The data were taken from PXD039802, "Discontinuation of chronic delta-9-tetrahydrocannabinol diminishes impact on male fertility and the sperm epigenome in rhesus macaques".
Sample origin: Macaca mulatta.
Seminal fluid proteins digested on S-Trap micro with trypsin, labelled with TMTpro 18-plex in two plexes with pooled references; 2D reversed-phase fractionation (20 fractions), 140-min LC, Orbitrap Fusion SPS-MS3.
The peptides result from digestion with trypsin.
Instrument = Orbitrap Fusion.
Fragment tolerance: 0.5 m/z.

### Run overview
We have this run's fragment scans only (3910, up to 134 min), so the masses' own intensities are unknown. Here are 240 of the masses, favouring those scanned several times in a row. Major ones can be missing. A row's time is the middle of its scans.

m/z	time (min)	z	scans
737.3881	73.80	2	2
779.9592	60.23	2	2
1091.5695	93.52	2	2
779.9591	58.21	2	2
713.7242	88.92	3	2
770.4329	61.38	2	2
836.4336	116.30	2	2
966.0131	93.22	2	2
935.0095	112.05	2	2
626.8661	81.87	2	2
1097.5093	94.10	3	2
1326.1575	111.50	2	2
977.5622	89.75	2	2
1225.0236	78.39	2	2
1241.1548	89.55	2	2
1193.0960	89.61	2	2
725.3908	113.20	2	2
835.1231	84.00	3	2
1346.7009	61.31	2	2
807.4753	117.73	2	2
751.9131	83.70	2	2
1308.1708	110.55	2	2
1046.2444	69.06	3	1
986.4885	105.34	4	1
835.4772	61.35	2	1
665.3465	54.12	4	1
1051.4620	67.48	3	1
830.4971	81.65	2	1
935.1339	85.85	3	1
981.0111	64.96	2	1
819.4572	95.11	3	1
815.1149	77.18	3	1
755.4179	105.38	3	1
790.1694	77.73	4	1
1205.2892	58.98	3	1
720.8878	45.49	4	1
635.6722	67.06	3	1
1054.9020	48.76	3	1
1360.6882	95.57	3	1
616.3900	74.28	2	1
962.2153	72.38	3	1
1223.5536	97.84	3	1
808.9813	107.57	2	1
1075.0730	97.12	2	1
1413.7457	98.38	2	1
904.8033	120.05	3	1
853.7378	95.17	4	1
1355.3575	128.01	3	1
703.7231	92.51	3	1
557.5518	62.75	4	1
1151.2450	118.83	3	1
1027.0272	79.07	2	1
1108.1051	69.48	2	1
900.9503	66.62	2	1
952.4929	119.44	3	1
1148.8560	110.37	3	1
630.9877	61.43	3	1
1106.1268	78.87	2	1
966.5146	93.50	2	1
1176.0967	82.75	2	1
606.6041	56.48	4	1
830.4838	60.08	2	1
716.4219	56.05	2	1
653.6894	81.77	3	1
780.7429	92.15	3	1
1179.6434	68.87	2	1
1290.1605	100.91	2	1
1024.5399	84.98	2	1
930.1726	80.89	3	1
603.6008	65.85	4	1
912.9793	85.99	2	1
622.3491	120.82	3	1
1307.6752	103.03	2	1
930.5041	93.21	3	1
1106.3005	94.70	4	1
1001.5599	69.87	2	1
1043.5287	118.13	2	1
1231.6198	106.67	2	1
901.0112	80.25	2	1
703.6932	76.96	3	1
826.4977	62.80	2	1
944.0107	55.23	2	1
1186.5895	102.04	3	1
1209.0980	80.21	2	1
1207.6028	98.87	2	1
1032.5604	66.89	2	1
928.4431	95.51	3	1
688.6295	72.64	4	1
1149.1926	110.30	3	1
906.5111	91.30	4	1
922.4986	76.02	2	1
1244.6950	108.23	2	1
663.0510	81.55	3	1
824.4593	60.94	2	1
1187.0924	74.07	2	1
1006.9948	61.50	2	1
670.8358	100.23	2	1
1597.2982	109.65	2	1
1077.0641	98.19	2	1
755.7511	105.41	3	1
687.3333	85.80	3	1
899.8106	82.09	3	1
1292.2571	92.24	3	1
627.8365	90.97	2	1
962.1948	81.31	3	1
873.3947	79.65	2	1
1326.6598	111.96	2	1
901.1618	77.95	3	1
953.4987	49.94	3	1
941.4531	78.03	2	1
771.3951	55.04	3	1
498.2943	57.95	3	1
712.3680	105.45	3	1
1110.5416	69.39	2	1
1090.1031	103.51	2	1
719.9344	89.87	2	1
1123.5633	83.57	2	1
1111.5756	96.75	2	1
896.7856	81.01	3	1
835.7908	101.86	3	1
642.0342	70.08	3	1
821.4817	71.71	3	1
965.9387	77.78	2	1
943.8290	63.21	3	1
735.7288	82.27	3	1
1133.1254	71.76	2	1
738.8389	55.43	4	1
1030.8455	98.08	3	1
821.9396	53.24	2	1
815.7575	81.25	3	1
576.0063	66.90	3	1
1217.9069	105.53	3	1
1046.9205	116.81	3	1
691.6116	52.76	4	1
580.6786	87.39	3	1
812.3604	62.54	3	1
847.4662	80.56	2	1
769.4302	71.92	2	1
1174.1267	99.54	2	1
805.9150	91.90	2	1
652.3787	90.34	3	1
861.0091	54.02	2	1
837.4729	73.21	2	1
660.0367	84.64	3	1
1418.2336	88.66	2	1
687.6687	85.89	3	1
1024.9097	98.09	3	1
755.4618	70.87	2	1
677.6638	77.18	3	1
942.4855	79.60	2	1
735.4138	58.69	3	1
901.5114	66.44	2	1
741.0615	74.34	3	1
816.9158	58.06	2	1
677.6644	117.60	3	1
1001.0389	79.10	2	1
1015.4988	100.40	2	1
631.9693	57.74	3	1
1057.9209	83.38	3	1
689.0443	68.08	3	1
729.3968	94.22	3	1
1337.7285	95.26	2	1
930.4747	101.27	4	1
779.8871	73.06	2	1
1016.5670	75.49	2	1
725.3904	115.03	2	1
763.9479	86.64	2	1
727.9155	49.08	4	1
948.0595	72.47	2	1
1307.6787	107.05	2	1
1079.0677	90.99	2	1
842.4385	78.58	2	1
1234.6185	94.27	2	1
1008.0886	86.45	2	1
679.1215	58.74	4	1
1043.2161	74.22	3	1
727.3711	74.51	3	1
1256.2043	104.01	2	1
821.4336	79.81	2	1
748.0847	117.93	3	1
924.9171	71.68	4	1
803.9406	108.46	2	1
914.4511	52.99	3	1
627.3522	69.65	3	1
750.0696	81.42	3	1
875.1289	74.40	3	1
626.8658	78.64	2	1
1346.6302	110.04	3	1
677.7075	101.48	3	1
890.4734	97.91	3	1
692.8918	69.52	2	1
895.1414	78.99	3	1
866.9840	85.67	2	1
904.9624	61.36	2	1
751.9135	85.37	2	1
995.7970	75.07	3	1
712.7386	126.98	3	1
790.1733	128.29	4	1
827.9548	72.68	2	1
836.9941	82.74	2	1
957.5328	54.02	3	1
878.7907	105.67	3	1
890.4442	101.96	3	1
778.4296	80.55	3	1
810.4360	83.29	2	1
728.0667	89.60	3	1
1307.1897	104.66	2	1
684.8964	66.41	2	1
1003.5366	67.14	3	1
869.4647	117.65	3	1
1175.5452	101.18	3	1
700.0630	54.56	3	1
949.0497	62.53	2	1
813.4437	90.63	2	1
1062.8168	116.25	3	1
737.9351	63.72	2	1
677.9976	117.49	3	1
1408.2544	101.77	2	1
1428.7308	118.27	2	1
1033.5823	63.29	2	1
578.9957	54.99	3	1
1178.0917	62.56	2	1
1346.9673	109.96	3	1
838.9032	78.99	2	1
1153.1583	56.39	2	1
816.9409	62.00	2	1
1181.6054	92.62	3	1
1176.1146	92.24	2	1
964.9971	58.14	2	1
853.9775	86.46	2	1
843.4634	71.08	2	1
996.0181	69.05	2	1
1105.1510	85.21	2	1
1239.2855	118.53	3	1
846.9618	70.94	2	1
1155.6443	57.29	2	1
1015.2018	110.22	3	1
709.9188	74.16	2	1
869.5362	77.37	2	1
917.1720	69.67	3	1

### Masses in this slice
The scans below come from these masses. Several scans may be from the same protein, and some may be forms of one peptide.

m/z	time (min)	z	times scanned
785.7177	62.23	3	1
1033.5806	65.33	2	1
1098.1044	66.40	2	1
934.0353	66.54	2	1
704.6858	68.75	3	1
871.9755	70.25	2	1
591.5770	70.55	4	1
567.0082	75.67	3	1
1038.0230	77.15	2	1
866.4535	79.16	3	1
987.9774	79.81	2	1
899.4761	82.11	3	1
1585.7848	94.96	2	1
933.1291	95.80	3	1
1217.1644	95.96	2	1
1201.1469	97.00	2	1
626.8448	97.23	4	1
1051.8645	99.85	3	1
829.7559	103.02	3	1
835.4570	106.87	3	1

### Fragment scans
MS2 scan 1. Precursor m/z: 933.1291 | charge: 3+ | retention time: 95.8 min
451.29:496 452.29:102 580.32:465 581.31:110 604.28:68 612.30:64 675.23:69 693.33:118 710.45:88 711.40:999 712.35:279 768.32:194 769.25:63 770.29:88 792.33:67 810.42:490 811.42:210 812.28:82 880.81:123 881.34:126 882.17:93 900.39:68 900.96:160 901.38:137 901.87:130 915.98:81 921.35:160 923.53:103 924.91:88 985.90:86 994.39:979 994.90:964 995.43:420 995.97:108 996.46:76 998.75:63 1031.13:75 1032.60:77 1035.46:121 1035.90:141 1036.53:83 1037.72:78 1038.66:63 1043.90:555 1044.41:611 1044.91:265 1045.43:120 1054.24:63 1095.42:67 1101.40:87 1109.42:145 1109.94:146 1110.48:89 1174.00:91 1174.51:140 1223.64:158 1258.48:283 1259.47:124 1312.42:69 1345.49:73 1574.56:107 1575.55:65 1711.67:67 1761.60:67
Peak labels:
  451.29 y1 +K[+304.2071]
  580.32 y2 +E
  711.40 y3 +M
  810.42 y4 +V
  923.53 y5 +L
  1223.64 y7 +WN
  612.30 y7++
  770.29 y10++ +STQ
  768.32 b4
  1095.42 b7 +PDD
  1258.48 b8 +Y
  1345.49 b9 +S
  1574.56 b11 +TQ
  881.34 b12++ +W
  994.39 b14++ +NL
  1044.41 b15++ +V
  1109.94 b16++ +M
  1174.51 b17++ +E
  693.33 y3-H2O
  792.33 y4-H2O
  900.39 y12-H2O++
  985.90 b14-H2O++ or b14-NH3++
  1035.46 b15-H2O++ or b15-NH3++
  452.29 y1 isotope
  581.31 y2 isotope
  712.35 y3 isotope
  769.25 b4 isotope
  811.42 y4 isotope
  1259.47 b8 isotope
  1575.55 b11 isotope
Assignment: [+304.2071]-GYNEPDDYSTQWNLVMEK[+304.2071] (firm)

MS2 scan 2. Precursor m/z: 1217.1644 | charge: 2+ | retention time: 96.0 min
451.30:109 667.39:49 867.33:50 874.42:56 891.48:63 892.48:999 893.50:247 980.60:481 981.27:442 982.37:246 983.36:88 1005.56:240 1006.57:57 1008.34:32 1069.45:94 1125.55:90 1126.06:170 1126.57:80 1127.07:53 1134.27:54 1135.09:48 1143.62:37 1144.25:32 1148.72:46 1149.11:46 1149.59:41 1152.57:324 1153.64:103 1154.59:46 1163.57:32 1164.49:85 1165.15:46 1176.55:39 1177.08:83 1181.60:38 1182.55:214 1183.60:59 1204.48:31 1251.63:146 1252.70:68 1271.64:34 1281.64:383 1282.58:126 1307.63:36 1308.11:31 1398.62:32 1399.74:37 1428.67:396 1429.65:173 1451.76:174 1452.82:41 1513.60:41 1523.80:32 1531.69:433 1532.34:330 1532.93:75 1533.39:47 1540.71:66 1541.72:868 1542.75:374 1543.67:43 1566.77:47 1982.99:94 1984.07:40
Peak labels:
  451.30 y1 +K[+304.2071]
  667.39 y3 +TD
  892.48 y5 +PQ
  1005.56 y6 +L
  1152.57 y7 +F
  1251.63 y8 +V
  1451.76 y10 +SI
  1566.77 y11 +D
  867.33 b5
  1069.45 b7 +DS
  1182.55 b8 +I
  1281.64 b9 +V
  1428.67 b10 +F
  1541.72 b11 +L
  1982.99 b15
  874.42 y5-H2O
  1164.49 b8-H2O
  1523.80 b11-H2O
  893.50 y5 isotope
  1006.57 y6 isotope
  1153.64 y7 isotope
  1183.60 b8 isotope
  1252.70 y8 isotope
  1282.58 b9 isotope
  1429.65 b10 isotope
  1452.82 y10 isotope
  1542.75 b11 isotope
Assignment: [+304.2071]-QGFTEDSIVFLPQTDK[+304.2071] (firm)

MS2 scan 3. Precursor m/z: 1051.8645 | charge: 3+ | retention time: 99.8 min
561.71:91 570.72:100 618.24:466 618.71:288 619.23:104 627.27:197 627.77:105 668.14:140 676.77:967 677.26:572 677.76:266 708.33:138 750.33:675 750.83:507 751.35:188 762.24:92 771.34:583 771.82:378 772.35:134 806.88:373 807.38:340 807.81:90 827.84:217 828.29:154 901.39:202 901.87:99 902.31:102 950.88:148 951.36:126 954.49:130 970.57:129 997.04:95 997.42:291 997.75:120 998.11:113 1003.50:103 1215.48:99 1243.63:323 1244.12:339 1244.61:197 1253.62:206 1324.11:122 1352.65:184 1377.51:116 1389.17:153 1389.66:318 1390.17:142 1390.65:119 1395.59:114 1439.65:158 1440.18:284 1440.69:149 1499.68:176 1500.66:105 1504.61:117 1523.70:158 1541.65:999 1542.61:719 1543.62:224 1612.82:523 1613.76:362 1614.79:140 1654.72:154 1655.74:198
Peak labels:
  668.14 y5
  1215.48 y7 +DK[+304.2071]
  1541.65 y10 +PQT
  771.34 y10++
  1654.72 y11 +L
  827.84 y11++
  901.39 y12++ +F
  950.88 y13++ +V
  708.33 b4
  1253.62 b9
  1352.65 b10 +V
  1499.68 b11 +F
  750.33 b11++
  1612.82 b12 +L
  806.88 b12++
  1244.12 b17++
  1324.11 b18++ +C[+57.0215]
  1389.17 b19++ +M
  1440.18 b20++ +T
  1504.61 b21++ +E
  1523.70 y10-H2O
  1500.66 b11 isotope
  1542.61 y10 isotope
  1613.76 b12 isotope
  1655.74 y11 isotope
Assignment: [+304.2071]-AQGFTEDSIVFLPQTDK[+304.2071]C[+57.0215]MTEQ (firm)

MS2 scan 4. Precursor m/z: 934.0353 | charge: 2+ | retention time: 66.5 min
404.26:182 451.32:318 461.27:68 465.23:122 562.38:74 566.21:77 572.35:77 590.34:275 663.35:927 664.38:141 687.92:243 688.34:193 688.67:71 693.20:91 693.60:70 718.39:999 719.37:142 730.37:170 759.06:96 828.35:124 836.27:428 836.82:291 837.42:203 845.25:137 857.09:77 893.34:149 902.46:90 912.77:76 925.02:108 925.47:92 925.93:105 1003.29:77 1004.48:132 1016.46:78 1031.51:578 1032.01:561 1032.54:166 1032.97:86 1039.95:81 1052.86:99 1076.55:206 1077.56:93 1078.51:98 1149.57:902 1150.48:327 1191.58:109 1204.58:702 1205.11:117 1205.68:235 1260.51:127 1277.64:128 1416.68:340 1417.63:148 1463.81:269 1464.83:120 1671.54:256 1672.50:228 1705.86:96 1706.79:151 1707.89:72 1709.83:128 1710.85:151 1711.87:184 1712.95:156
Peak labels:
  451.32 y1 +K[+304.2071]
  566.21 y2 +D
  663.35 y3 +P
  1149.57 y7
  1277.64 y8 +Q
  1463.81 y10 +SV
  404.26 b1 +[+304.2071]-V
  590.34 b3 +SV
  718.39 b4 +Q
  1076.55 b7 +PNF
  1204.58 b8 +Q
  1416.68 b10 +PD
  572.35 b3-H2O
  562.38 a3
  925.02 precursor-H2O++
  664.38 y3 isotope
  719.37 b4 isotope
  1077.56 b7 isotope
  1150.48 y7 isotope
  1417.63 b10 isotope
  1464.83 y10 isotope
Assignment: [+304.2071]-VSVQPNFQPDK[+304.2071] (firm)

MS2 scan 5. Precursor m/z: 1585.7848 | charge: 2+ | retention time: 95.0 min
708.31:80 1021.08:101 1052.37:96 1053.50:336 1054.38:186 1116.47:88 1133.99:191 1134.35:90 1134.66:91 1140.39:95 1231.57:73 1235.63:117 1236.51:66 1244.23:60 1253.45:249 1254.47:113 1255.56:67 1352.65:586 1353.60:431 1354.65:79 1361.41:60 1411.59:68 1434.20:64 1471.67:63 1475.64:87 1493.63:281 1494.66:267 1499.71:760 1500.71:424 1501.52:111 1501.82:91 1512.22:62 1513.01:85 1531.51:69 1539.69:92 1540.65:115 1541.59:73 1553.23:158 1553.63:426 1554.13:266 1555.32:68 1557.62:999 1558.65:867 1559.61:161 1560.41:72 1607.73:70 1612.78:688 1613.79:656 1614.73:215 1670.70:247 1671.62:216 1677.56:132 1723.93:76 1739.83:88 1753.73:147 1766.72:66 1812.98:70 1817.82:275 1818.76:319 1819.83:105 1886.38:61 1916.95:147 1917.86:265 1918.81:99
Peak labels:
  1116.47 y6
  1557.62 y10
  1670.70 y11 +L
  1817.82 y12 +F
  1916.95 y13 +V
  708.31 b4
  1053.50 b7 +TED
  1140.39 b8 +S
  1253.45 b9 +I
  1352.65 b10 +V
  1499.71 b11 +F
  1612.78 b12 +L
  1512.22 b21++
  1539.69 y10-H2O
  1540.65 y10-NH3
  1235.63 b9-H2O
  1471.67 a11
  1054.38 b7 isotope
  1254.47 b9 isotope
  1353.60 b10 isotope
  1500.71 b11 isotope
  1541.59 y10-NH3 isotope
  1558.65 y10 isotope
  1613.79 b12 isotope
  1671.62 y11 isotope
  1818.76 y12 isotope
Assignment: [+304.2071]-AQGFTEDSIVFLPQTDK[+304.2071]C[+57.0215]M[+15.9949]TEQ as its M+1 isotope (fair); [+304.2071]-AQGFTEDSIVFLPQ[+0.9840]TDK[+304.2071]C[+57.0215]M[+15.9949]TEQ (speculative)

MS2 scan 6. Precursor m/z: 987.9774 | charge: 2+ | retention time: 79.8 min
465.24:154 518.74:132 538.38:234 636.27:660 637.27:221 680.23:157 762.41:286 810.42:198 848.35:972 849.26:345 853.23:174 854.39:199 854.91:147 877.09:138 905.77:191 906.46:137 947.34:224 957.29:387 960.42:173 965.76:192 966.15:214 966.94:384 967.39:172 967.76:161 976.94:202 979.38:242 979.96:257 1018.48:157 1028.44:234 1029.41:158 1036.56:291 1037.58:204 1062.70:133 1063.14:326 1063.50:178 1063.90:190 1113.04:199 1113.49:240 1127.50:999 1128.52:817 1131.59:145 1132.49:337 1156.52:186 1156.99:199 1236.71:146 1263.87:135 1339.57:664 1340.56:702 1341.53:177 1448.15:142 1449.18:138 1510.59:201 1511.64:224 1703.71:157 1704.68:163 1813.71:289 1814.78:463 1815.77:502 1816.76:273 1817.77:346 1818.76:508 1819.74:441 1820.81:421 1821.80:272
Peak labels:
  680.23 y5
  957.29 y7 +NY
  1028.44 y8 +A
  1127.50 y9 +V
  1339.57 y11 +PD
  1510.59 y13 +GN
  465.24 b1 +[+304.2071]-C[+57.0215]
  636.27 b3 +GN
  848.35 b5 +PD
  947.34 b6 +V
  1018.48 b7 +A
  1132.49 b8 +N
  1703.71 b12
  637.27 b3 isotope
  849.26 b5 isotope
  1029.41 y8 isotope
  1128.52 y9 isotope
  1340.56 y11 isotope
  1511.64 y13 isotope
  1704.68 b12 isotope
Assignment: [+304.2071]-C[+57.0215]GNPDVANYNFFPR (firm)

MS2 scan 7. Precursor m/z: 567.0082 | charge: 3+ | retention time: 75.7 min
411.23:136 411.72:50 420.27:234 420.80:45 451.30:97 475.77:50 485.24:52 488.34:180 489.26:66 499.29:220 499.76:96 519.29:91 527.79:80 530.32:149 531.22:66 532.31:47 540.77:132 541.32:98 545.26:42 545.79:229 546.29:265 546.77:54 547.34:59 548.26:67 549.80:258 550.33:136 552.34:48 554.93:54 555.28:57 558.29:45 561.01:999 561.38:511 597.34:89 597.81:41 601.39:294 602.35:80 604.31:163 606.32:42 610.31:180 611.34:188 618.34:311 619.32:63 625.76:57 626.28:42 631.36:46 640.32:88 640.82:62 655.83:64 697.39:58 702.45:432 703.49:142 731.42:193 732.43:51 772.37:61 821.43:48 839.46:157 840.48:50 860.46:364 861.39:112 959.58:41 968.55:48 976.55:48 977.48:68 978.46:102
Peak labels:
  488.34 y4
  601.39 y5 +I
  702.45 y6 +T
  839.46 y7 +H
  968.55 y8 +E
  640.32 y11++ +VVL
  519.29 b2 +[+304.2071]-DV
  618.34 b3 +V
  731.42 b4 +L
  860.46 b5 +E
  499.29 b6++ +H
  549.80 b7++ +T
  606.32 b8++ +I
  655.83 b9++ +V
  411.23 y7-H2O++
  597.34 b8-H2O++
  420.27 b1 or y7++
  561.01 precursor-H2O+++
  489.26 y4 isotope
  602.35 y5 isotope
  619.32 b3 isotope
  732.43 b4 isotope
  840.48 y7 isotope
  861.39 b5 isotope
Assignment: [+304.2071]-DVVLEHTIVTLR (firm)

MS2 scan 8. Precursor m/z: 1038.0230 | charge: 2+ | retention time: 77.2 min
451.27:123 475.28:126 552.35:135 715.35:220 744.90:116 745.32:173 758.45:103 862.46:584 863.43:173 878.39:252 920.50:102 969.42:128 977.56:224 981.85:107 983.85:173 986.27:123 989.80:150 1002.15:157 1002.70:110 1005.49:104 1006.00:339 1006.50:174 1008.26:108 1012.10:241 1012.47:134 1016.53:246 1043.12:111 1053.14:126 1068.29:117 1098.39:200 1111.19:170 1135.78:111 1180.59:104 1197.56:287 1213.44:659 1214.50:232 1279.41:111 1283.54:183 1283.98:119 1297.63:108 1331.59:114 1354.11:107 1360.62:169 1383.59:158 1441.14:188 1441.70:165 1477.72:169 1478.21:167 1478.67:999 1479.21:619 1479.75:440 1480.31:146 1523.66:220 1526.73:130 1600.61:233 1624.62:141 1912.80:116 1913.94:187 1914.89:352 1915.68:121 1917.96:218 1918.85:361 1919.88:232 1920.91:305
Peak labels:
  451.27 y1 +K[+304.2071]
  552.35 y2 +T
  715.35 y3 +Y
  862.46 y4 +F
  977.56 y5 +D
  1197.56 y7 +GY
  1383.59 y9 +GE
  1600.61 y11 +GC[+57.0215]
  475.28 b2 +[+304.2071]-GI
  878.39 b6
  1098.39 b8 +GY
  1213.44 b9 +D
  1360.62 b10 +F
  1523.66 b11 +Y
  1624.62 b12 +T
  1180.59 y7-NH3
  863.43 y4 isotope
  1214.50 b9 isotope
Assignment: [+304.2071]-GIGC[+57.0215]GEGYDFYTK[+304.2071] (firm)

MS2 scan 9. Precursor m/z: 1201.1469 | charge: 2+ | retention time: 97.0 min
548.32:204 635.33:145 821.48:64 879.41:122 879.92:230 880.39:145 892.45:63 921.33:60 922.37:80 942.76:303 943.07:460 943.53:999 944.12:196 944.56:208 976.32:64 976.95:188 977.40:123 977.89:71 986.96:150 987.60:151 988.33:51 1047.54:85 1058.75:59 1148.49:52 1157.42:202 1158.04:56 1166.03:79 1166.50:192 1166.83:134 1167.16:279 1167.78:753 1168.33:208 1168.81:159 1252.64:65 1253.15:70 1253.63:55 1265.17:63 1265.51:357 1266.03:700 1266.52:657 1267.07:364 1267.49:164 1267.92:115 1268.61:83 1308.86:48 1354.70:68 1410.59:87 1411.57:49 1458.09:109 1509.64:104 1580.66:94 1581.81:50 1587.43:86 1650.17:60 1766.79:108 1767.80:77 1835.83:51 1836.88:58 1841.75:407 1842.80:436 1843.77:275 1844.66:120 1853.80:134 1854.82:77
Peak labels:
  548.32 y2 +PK[+304.2071]
  635.33 y3 +S
  821.48 y4 +W
  892.45 y5 +A
  1354.70 y9
  1047.54 b7
  1148.49 b8 +T
  1410.59 b10 +FD
  1509.64 b11 +V
  1580.66 b12 +A
  1766.79 b13 +W
  1853.80 b14 +S
  1835.83 b14-H2O
  1411.57 b10 isotope
  1767.80 b13 isotope
Assignment: [+304.2071]-EIEGSQVTFDVAWSPK[+304.2071] (good)

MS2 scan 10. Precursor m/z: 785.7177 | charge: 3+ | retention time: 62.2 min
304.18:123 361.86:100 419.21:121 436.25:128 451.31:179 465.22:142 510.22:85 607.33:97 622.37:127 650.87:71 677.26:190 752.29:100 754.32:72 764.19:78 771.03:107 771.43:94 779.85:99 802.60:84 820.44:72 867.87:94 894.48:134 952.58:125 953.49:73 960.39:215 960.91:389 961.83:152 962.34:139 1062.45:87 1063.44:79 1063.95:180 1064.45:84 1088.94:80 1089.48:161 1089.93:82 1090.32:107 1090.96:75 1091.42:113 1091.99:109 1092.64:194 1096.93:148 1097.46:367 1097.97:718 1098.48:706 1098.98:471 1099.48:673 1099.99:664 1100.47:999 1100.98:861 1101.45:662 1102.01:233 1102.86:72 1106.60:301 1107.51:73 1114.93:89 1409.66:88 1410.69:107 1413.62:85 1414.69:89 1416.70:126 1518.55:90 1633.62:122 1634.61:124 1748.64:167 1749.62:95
Peak labels:
  451.31 y1 +K[+304.2071]
  607.33 y2 +R
  304.18 y2++
  361.86 y3++ +D
  419.21 y4++ +D
  952.58 y5 +D
  650.87 y8++ +ANY
  752.29 y10++ +TT
  867.87 y12++ +C[+57.0215]A
  960.91 y13++ +W
  436.25 b1 +[+304.2071]-M
  622.37 b2 +W
  1518.55 b10
  1633.62 b11 +D
  1748.64 b12 +D
  820.44 y4-NH3
  1097.46 y6-H2O
  764.19 b3-H2O
  754.32 a3
  779.85 precursor-H2O+++
  953.49 y5 isotope
  1634.61 b11 isotope
  1749.62 b12 isotope
Assignment: [+304.2071]-MWC[+57.0215]ATTANYDDDRK[+304.2071] (firm)

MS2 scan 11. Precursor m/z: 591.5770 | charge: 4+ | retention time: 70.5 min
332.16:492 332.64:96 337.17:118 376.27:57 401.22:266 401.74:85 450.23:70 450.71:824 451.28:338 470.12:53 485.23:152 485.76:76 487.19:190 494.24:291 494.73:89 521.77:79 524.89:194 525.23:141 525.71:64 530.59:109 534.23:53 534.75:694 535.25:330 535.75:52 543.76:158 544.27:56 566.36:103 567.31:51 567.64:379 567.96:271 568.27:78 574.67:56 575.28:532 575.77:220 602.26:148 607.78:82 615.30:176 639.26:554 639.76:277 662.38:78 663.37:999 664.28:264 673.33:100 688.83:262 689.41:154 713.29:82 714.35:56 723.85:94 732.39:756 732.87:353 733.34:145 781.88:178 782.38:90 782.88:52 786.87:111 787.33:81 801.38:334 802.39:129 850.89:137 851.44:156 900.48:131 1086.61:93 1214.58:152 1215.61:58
Relative to scan 4, this peptide measures about 496.22 Da heavier. The peaks in common include that scan's y1, y2 and y3. Moved by the same mass: scan 4's b1 to 900.48 (b6 here), b3 to 1086.61 (b8 here), b4 to 1214.58 (b9 here).
Peak labels:
  451.28 y1 +K[+304.2071]
  566.36 y2 +D
  663.37 y3 +P
  332.16 y3++
  575.28 y7++
  639.26 y8++ +Q
  688.83 y9++ +V
  732.39 y10++ +S
  781.88 y11++ +V
  376.27 b1 +[+304.2071]-A
  602.26 b3 +PE
  673.33 b4 +A
  801.38 b5 +Q
  900.48 b6 +V
  1086.61 b8 +SV
  543.76 b8++
  1214.58 b9 +Q
  607.78 b9++
  713.29 b11++ +PN
  786.87 b12++ +F
  851.44 b13++ +Q
  534.75 b8-H2O++
  567.31 y2 isotope
  664.28 y3 isotope
  802.39 b5 isotope
  1215.61 b9 isotope
Assignment: [+304.2071]-APEAQVSVQPNFQPDK[+304.2071] (firm)

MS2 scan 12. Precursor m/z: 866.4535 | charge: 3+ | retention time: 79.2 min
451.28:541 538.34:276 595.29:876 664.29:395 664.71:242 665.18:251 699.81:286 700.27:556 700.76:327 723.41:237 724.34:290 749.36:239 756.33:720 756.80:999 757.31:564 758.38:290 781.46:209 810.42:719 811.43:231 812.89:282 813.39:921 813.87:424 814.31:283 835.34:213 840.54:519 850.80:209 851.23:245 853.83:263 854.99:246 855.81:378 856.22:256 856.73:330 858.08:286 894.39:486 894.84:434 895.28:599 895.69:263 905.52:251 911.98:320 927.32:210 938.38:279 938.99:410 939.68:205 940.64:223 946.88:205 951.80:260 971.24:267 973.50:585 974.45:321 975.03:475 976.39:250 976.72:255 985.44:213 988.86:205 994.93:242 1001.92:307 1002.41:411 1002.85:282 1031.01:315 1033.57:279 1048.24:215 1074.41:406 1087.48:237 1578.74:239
Peak labels:
  451.28 y1 +K[+304.2071]
  538.34 y2 +S
  595.29 y3 +G
  723.41 y4 +Q
  810.42 y5 +S
  973.50 y6 +Y
  749.36 b4
  664.29 b8++
  700.27 b9++ +A
  756.80 b10++ +L
  813.39 b11++ +L
  894.84 b12++ +Y
  938.38 b13++ +S
  1002.41 b14++ +Q
  1074.41 b16++ +GS
  811.43 y5 isotope
  974.45 y6 isotope
Assignment: [+304.2071]-VETDYDHYALLYSQGSK[+304.2071] (firm)

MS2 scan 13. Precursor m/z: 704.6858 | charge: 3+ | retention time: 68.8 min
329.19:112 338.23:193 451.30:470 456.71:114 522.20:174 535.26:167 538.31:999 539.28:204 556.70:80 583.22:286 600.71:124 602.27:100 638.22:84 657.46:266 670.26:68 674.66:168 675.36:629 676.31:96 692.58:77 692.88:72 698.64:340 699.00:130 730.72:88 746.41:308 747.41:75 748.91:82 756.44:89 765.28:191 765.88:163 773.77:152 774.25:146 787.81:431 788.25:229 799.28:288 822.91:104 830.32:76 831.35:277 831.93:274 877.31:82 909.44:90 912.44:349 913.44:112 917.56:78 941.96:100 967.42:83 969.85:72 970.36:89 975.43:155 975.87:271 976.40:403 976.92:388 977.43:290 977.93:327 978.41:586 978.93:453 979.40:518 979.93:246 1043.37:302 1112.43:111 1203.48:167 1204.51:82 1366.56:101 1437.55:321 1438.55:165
Peak labels:
  451.30 y1 +K[+304.2071]
  538.31 y2 +S
  675.36 y3 +H
  338.23 y3++
  746.41 y4 +A
  909.44 y5 +Y
  535.26 y6++ +C[+57.0215]
  600.71 y7++ +M
  657.46 y8++ +L
  765.28 y10++ +SE
  822.91 y11++ +D
  583.22 b2 +[+304.2071]-YD
  670.26 b3 +S
  799.28 b4 +E
  912.44 b5 +L
  1043.37 b6 +M
  522.20 b6++
  1203.48 b7 +C[+57.0215]
  602.27 b7++
  1366.56 b8 +Y
  1437.55 b9 +A
  787.81 b10++ +H
  831.35 b11++ +S
  756.44 y10-H2O++
  698.64 precursor-H2O+++
  539.28 y2 isotope
  676.31 y3 isotope
  747.41 y4 isotope
  913.44 b5 isotope
  1204.51 b7 isotope
  1438.55 b9 isotope
Assignment: [+304.2071]-YDSELMC[+57.0215]YAHSK[+304.2071] (firm)

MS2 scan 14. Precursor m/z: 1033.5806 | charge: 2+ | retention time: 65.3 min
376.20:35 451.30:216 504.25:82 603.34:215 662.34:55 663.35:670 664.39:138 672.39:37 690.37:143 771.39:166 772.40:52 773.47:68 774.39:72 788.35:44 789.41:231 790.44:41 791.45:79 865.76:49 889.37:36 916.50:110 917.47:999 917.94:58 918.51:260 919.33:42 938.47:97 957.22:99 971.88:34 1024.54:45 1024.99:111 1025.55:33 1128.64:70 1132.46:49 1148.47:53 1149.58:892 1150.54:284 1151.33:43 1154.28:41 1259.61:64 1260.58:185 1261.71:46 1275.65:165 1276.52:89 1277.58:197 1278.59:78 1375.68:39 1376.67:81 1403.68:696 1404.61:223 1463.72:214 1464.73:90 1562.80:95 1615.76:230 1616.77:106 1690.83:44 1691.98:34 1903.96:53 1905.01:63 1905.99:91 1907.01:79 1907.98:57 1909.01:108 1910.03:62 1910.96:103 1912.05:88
Compared with scan 4, this peptide measures about 199.09 Da heavier. The peaks in common include scan 4's y1, y3, y7, y8 and y10. Moved by the same mass: that scan's b1 to 603.34 (b3 here), b3 to 789.41 (b5 here), b4 to 917.47 (b6 here), b7 to 1275.65 (b9 here), b8 to 1403.68 (b10 here).
Peak labels:
  451.30 y1 +K[+304.2071]
  663.35 y3 +PD
  791.45 y4 +Q
  938.47 y5 +F
  1149.58 y7 +PN
  1277.58 y8 +Q
  1376.67 y9 +V
  1463.72 y10 +S
  1562.80 y11 +V
  1690.83 y12 +Q
  376.20 b1 +[+304.2071]-A
  504.25 b2 +Q
  603.34 b3 +V
  690.37 b4 +S
  789.41 b5 +V
  917.47 b6 +Q
  1128.64 b8 +PN
  1275.65 b9 +F
  1403.68 b10 +Q
  1615.76 b12 +PD
  774.39 y4-NH3
  1132.46 y7-NH3
  1259.61 y8-H2O
  1260.58 y8-NH3
  672.39 b4-H2O
  771.39 b5-H2O
  662.34 a4
  1375.68 a10
  1024.54 precursor-H2O++
  664.39 y3 isotope
  790.44 b5 isotope
  1150.54 y7 isotope
  1261.71 y8-NH3 isotope
  1276.52 b9 isotope
  1278.59 y8 isotope
  1404.61 b10 isotope
  1464.73 y10 isotope
  1616.77 b12 isotope
  1691.98 y12 isotope
Assignment: [+304.2071]-AQVSVQPNFQPDK[+304.2071] (firm)

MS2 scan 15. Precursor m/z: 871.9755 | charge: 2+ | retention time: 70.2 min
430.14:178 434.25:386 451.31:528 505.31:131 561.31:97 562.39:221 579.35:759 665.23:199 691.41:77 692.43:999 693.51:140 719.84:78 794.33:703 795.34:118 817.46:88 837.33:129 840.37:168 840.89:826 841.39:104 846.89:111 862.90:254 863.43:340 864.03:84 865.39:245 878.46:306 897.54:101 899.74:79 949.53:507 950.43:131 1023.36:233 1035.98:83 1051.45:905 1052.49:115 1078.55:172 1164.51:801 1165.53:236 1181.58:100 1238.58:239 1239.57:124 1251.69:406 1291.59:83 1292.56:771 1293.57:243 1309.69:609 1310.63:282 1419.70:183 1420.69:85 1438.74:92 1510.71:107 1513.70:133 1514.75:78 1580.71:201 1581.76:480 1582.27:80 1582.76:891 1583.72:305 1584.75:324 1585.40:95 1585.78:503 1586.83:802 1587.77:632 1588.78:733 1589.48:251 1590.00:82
Peak labels:
  451.31 y1 +K[+304.2071]
  579.35 y2 +Q
  692.43 y3 +L
  878.46 y4 +W
  949.53 y5 +A
  1078.55 y6 +E
  1238.58 y7 +C[+57.0215]
  1309.69 y8 +A
  434.25 b1 +[+304.2071]-E
  505.31 b2 +A
  665.23 b3 +C[+57.0215]
  794.33 b4 +E
  865.39 b5 +A
  1051.45 b6 +W
  1164.51 b7 +L
  1292.56 b8 +Q
  561.31 y2-H2O
  562.39 y2-NH3
  862.90 precursor-H2O++
  693.51 y3 isotope
  795.34 b4 isotope
  950.43 y5 isotope
  1052.49 b6 isotope
  1165.53 b7 isotope
  1239.57 y7 isotope
  1293.57 b8 isotope
  1310.63 y8 isotope
Assignment: [+304.2071]-EAC[+57.0215]EAWLQK[+304.2071] (firm)

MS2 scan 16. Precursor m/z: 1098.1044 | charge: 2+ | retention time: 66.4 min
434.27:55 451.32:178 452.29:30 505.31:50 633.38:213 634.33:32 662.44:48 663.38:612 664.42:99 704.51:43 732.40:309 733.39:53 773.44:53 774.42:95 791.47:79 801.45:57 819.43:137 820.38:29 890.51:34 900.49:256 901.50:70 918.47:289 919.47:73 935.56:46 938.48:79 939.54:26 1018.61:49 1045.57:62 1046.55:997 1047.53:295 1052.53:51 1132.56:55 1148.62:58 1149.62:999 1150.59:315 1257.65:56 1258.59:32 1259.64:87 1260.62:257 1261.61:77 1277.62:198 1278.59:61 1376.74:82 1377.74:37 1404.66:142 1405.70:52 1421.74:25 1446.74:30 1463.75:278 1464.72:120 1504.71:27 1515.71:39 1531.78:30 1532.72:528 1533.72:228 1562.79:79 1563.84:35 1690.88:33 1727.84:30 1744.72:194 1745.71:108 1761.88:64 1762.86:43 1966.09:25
Against scan 14, this peptide measures about 129.05 Da heavier. Shared peaks include scan 14's y3, y5, y7, y8, y9, y10, y11 and y12. Moved by the same mass: scan 14's b1 to 505.31 (b2 here), b2 to 633.38 (b3 here), b3 to 732.40 (b4 here), b4 to 819.43 (b5 here), b5 to 918.47 (b6 here).
Peak labels:
  451.32 y1 +K[+304.2071]
  663.38 y3 +PD
  938.48 y5 +FQ
  1052.53 y6 +N
  1149.62 y7 +P
  1277.62 y8 +Q
  1376.74 y9 +V
  1463.75 y10 +S
  1562.79 y11 +V
  1690.88 y12 +Q
  1761.88 y13 +A
  505.31 b2 +[+304.2071]-EA
  633.38 b3 +Q
  732.40 b4 +V
  819.43 b5 +S
  918.47 b6 +V
  1046.55 b7 +Q
  1257.65 b9 +PN
  1404.66 b10 +F
  1532.72 b11 +Q
  1744.72 b13 +PD
  773.44 y4-H2O
  774.42 y4-NH3
  1132.56 y7-NH3
  1259.64 y8-H2O
  1260.62 y8-NH3
  1446.74 y10-NH3
  801.45 b5-H2O
  900.49 b6-H2O
  1515.71 b11-NH3
  1727.84 b13-NH3
  704.51 a4
  890.51 a6
  1018.61 a7
  1504.71 a11
  452.29 y1 isotope
  634.33 b3 isotope
  664.42 y3 isotope
  733.39 b4 isotope
  820.38 b5 isotope
  919.47 b6 isotope
  939.54 y5 isotope
  1047.53 b7 isotope
  1150.59 y7 isotope
  1258.59 b9 isotope
  1261.61 y8-NH3 isotope
  1278.59 y8 isotope
  1377.74 y9 isotope
  1405.70 b10 isotope
  1464.72 y10 isotope
  1533.72 b11 isotope
  1563.84 y11 isotope
  1745.71 b13 isotope
  1762.86 y13 isotope
Assignment: [+304.2071]-EAQVSVQPNFQPDK[+304.2071] (firm)

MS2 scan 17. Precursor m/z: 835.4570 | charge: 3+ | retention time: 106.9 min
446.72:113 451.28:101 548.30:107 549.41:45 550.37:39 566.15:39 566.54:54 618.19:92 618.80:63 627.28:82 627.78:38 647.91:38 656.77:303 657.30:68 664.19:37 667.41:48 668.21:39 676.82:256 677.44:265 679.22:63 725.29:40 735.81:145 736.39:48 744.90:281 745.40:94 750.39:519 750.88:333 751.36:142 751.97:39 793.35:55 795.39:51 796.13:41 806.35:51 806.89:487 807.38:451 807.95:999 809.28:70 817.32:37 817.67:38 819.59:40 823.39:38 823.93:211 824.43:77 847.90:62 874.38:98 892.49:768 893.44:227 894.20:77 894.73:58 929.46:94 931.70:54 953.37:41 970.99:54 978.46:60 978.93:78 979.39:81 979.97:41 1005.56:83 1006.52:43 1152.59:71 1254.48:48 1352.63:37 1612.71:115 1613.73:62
Compared with scan 2, the neutral mass is about 71.03 Da heavier. The peaks in common include scan 2's y1, y3, y5, y6 and y7. Shifted by that mass: scan 2's b9 to 1352.63 (b10 here), b11 to 1612.71 (b12 here).
Peak labels:
  451.28 y1 +K[+304.2071]
  566.15 y2 +D
  667.41 y3 +T
  795.39 y4 +Q
  892.49 y5 +P
  446.72 y5++
  1005.56 y6 +L
  1152.59 y7 +F
  809.28 b5
  627.28 b9++
  1352.63 b10 +V
  676.82 b10++
  750.39 b11++ +F
  1612.71 b12 +L
  806.89 b12++
  548.30 y2-H2O
  874.38 y5-H2O
  618.19 b9-H2O++ or y8-NH3++
  549.41 y2-H2O isotope
  893.44 y5 isotope
  1006.52 y6 isotope
  1613.73 b12 isotope
Assignment: [+304.2071]-AQGFTEDSIVFLPQTDK[+304.2071] (firm)

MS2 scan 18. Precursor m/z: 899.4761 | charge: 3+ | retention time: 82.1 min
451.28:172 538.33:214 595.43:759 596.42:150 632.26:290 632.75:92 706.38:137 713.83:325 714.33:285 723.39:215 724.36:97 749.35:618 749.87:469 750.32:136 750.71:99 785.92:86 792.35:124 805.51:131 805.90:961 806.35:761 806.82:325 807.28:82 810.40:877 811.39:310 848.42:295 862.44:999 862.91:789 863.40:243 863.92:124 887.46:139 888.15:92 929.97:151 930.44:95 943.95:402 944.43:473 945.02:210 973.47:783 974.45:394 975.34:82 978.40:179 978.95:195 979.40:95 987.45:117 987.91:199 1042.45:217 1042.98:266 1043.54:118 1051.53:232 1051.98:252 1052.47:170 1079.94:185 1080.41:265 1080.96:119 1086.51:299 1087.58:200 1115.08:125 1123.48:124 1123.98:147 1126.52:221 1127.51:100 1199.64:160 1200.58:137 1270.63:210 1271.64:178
Relative to scan 12, this peptide measures about 99.07 Da heavier. The peaks in common include scan 12's y1, y2, y3, y4, y5 and y6. Shifted by that mass, divided by the ion's charge: scan 12's b4 to 848.42 (b5 here), b8++ to 713.83 (b9++ here), b9++ to 749.35 (b10++ here), b10++ to 805.90 (b11++ here), b11++ to 862.44 (b12++ here).
Peak labels:
  451.28 y1 +K[+304.2071]
  538.33 y2 +S
  595.43 y3 +G
  723.39 y4 +Q
  810.40 y5 +S
  973.47 y6 +Y
  1086.51 y7 +L
  1199.64 y8 +L
  1270.63 y9 +A
  785.92 y11++ +HY
  848.42 b5
  1126.52 b7 +YD
  713.83 b9++ +HY
  749.35 b10++ +A
  805.90 b11++ +L
  862.44 b12++ +L
  944.43 b13++ +Y
  987.91 b14++ +S
  1051.98 b15++ +Q
  1079.94 b16++ +G
  1123.98 b17++ +S
  706.38 y4-NH3
  978.40 b14-H2O++
  1042.45 b15-H2O++
  632.26 b3 or b8++
  596.42 y3 isotope
  724.36 y4 isotope
  811.39 y5 isotope
  974.45 y6 isotope
  1087.58 y7 isotope
  1127.51 b7 isotope
  1200.58 y8 isotope
  1271.64 y9 isotope
Assignment: [+304.2071]-VVETDYDHYALLYSQGSK[+304.2071] (firm)

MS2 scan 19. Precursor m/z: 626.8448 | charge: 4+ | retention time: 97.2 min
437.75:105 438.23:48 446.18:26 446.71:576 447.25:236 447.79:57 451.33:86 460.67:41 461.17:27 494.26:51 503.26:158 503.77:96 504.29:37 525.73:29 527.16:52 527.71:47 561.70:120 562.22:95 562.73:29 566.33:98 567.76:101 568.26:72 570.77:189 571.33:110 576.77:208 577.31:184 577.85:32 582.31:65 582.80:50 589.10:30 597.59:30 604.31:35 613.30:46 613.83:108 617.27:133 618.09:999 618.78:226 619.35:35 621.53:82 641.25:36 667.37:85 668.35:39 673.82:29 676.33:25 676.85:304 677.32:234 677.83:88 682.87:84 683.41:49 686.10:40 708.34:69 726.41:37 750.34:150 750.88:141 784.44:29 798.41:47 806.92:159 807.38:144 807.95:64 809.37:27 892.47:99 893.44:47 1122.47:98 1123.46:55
The same neutral mass as scan 17, in a different charge state, but 10 min earlier. Recurring here: that scan's b10++, b11++, b12++, y1, y2, y3, y5 and y5++.
Peak labels:
  451.33 y1 +K[+304.2071]
  566.33 y2 +D
  667.37 y3 +T
  892.47 y5 +PQ
  446.71 y5++
  503.26 y6++ +L
  576.77 y7++ +F
  682.87 y9++ +IV
  726.41 y10++ +S
  708.34 b4
  809.37 b5 +T
  570.77 b8++ +EDS
  676.85 b10++ +IV
  750.34 b11++ +F
  806.92 b12++ +L
  668.35 y3 isotope
  893.44 y5 isotope
Assignment: [+304.2071]-AQGFTEDSIVFLPQTDK[+304.2071] (firm)

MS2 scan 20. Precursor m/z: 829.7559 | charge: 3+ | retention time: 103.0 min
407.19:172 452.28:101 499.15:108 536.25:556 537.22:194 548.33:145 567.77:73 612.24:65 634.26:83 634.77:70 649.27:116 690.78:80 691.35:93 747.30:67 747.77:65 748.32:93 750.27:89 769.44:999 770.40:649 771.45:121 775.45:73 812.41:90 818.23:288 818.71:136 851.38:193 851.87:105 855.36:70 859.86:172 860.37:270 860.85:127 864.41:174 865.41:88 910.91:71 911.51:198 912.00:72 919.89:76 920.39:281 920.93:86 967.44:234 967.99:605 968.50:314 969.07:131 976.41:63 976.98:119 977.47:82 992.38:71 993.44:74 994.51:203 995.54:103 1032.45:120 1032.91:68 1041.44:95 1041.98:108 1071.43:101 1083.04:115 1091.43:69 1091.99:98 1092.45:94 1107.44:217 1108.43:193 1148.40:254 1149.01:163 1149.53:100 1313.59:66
Peak labels:
  407.19 y3 +TMR
  536.25 y4 +E
  649.27 y5 +I
  750.27 y6 +T
  864.41 y7 +N
  992.38 y8 +Q
  1107.44 y9 +D
  747.30 y13++
  859.86 y15++ +PQ
  452.28 b1 +[+304.2071]-F
  769.44 b4 +FGL
  994.51 b6 +PQ
  634.26 b9++ +TGD
  691.35 b10++ +L
  748.32 b11++ +D
  812.41 b12++ +Q
  919.89 b14++ +NT
  976.98 b15++ +I
  1091.99 b17++ +ET
  910.91 b14-H2O++
  967.99 b15-H2O++
  537.22 y4 isotope
  770.40 b4 isotope
  865.41 y7 isotope
  995.54 b6 isotope
  1108.43 y9 isotope
Assignment: [+304.2071]-FFGLPQTGDLDQNTIETMR (firm)

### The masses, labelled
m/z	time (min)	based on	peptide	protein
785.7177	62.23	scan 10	[+304.2071]-MWC[+57.0215]ATTANYDDDRK[+304.2071]	MMP2
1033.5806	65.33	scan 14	[+304.2071]-AQVSVQPNFQPDK[+304.2071]	PTGDS
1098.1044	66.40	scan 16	[+304.2071]-EAQVSVQPNFQPDK[+304.2071]	PTGDS
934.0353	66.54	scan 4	[+304.2071]-VSVQPNFQPDK[+304.2071]	PTGDS
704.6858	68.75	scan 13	[+304.2071]-YDSELMC[+57.0215]YAHSK[+304.2071]	Di-N-acetylchitobiase (G8F195)
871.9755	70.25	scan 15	[+304.2071]-EAC[+57.0215]EAWLQK[+304.2071]	C1RL
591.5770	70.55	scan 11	[+304.2071]-APEAQVSVQPNFQPDK[+304.2071]	PTGDS
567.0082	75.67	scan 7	[+304.2071]-DVVLEHTIVTLR	Tetraspanin (G7NL22)
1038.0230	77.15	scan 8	[+304.2071]-GIGC[+57.0215]GEGYDFYTK[+304.2071]	C1RL
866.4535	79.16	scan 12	[+304.2071]-VETDYDHYALLYSQGSK[+304.2071]	PTGDS
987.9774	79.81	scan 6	[+304.2071]-C[+57.0215]GNPDVANYNFFPR	MMP2
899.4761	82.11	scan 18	[+304.2071]-VVETDYDHYALLYSQGSK[+304.2071]	PTGDS
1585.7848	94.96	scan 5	[+304.2071]-AQGFTEDSIVFLPQTDK[+304.2071]C[+57.0215]M[+15.9949]TEQ as its M+1 isotope (uncertain)	PTGDS
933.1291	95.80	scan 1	[+304.2071]-GYNEPDDYSTQWNLVMEK[+304.2071]	Tetraspanin (G7NL22)
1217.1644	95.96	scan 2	[+304.2071]-QGFTEDSIVFLPQTDK[+304.2071]	PTGDS
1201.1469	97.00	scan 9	[+304.2071]-EIEGSQVTFDVAWSPK[+304.2071]	Di-N-acetylchitobiase (G8F195)
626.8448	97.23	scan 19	[+304.2071]-AQGFTEDSIVFLPQTDK[+304.2071]	PTGDS
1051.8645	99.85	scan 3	[+304.2071]-AQGFTEDSIVFLPQTDK[+304.2071]C[+57.0215]MTEQ	PTGDS
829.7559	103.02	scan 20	[+304.2071]-FFGLPQTGDLDQNTIETMR	MMP2
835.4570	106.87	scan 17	[+304.2071]-AQGFTEDSIVFLPQTDK[+304.2071]	PTGDS

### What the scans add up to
- Scans 1 and 7: 2 peptides of Tetraspanin (EGK_10121, G7NL22). These scans cover residues 117-128 and 133-150 of its 245 residues.
- Scans 2, 3, 4, 5, 11, 12, 14, 16, 17, 18 and 19: 9 peptides of Prostaglandin-H2 D-isomerase (PTGDS, F7EEW0). These scans cover residues 23-38, 120-137 and 169-190 of its 190 residues.
- Scans 6, 10 and 20: 3 peptides of 72 kDa type IV collagenase (MMP2, H9Z1R6). These scans cover residues 80-98, 102-115 and 373-386 of its 660 residues.
- Scans 8 and 15: 2 peptides of Complement C1r subcomponent-like protein (C1RL, H9EXP2). These scans cover residues 400-408 and 459-471 of its 487 residues.
- Scans 9 and 13: 2 peptides of Di-N-acetylchitobiase (EGK_21572, G8F195). These scans cover residues 84-95 and 167-182 of its 382 residues.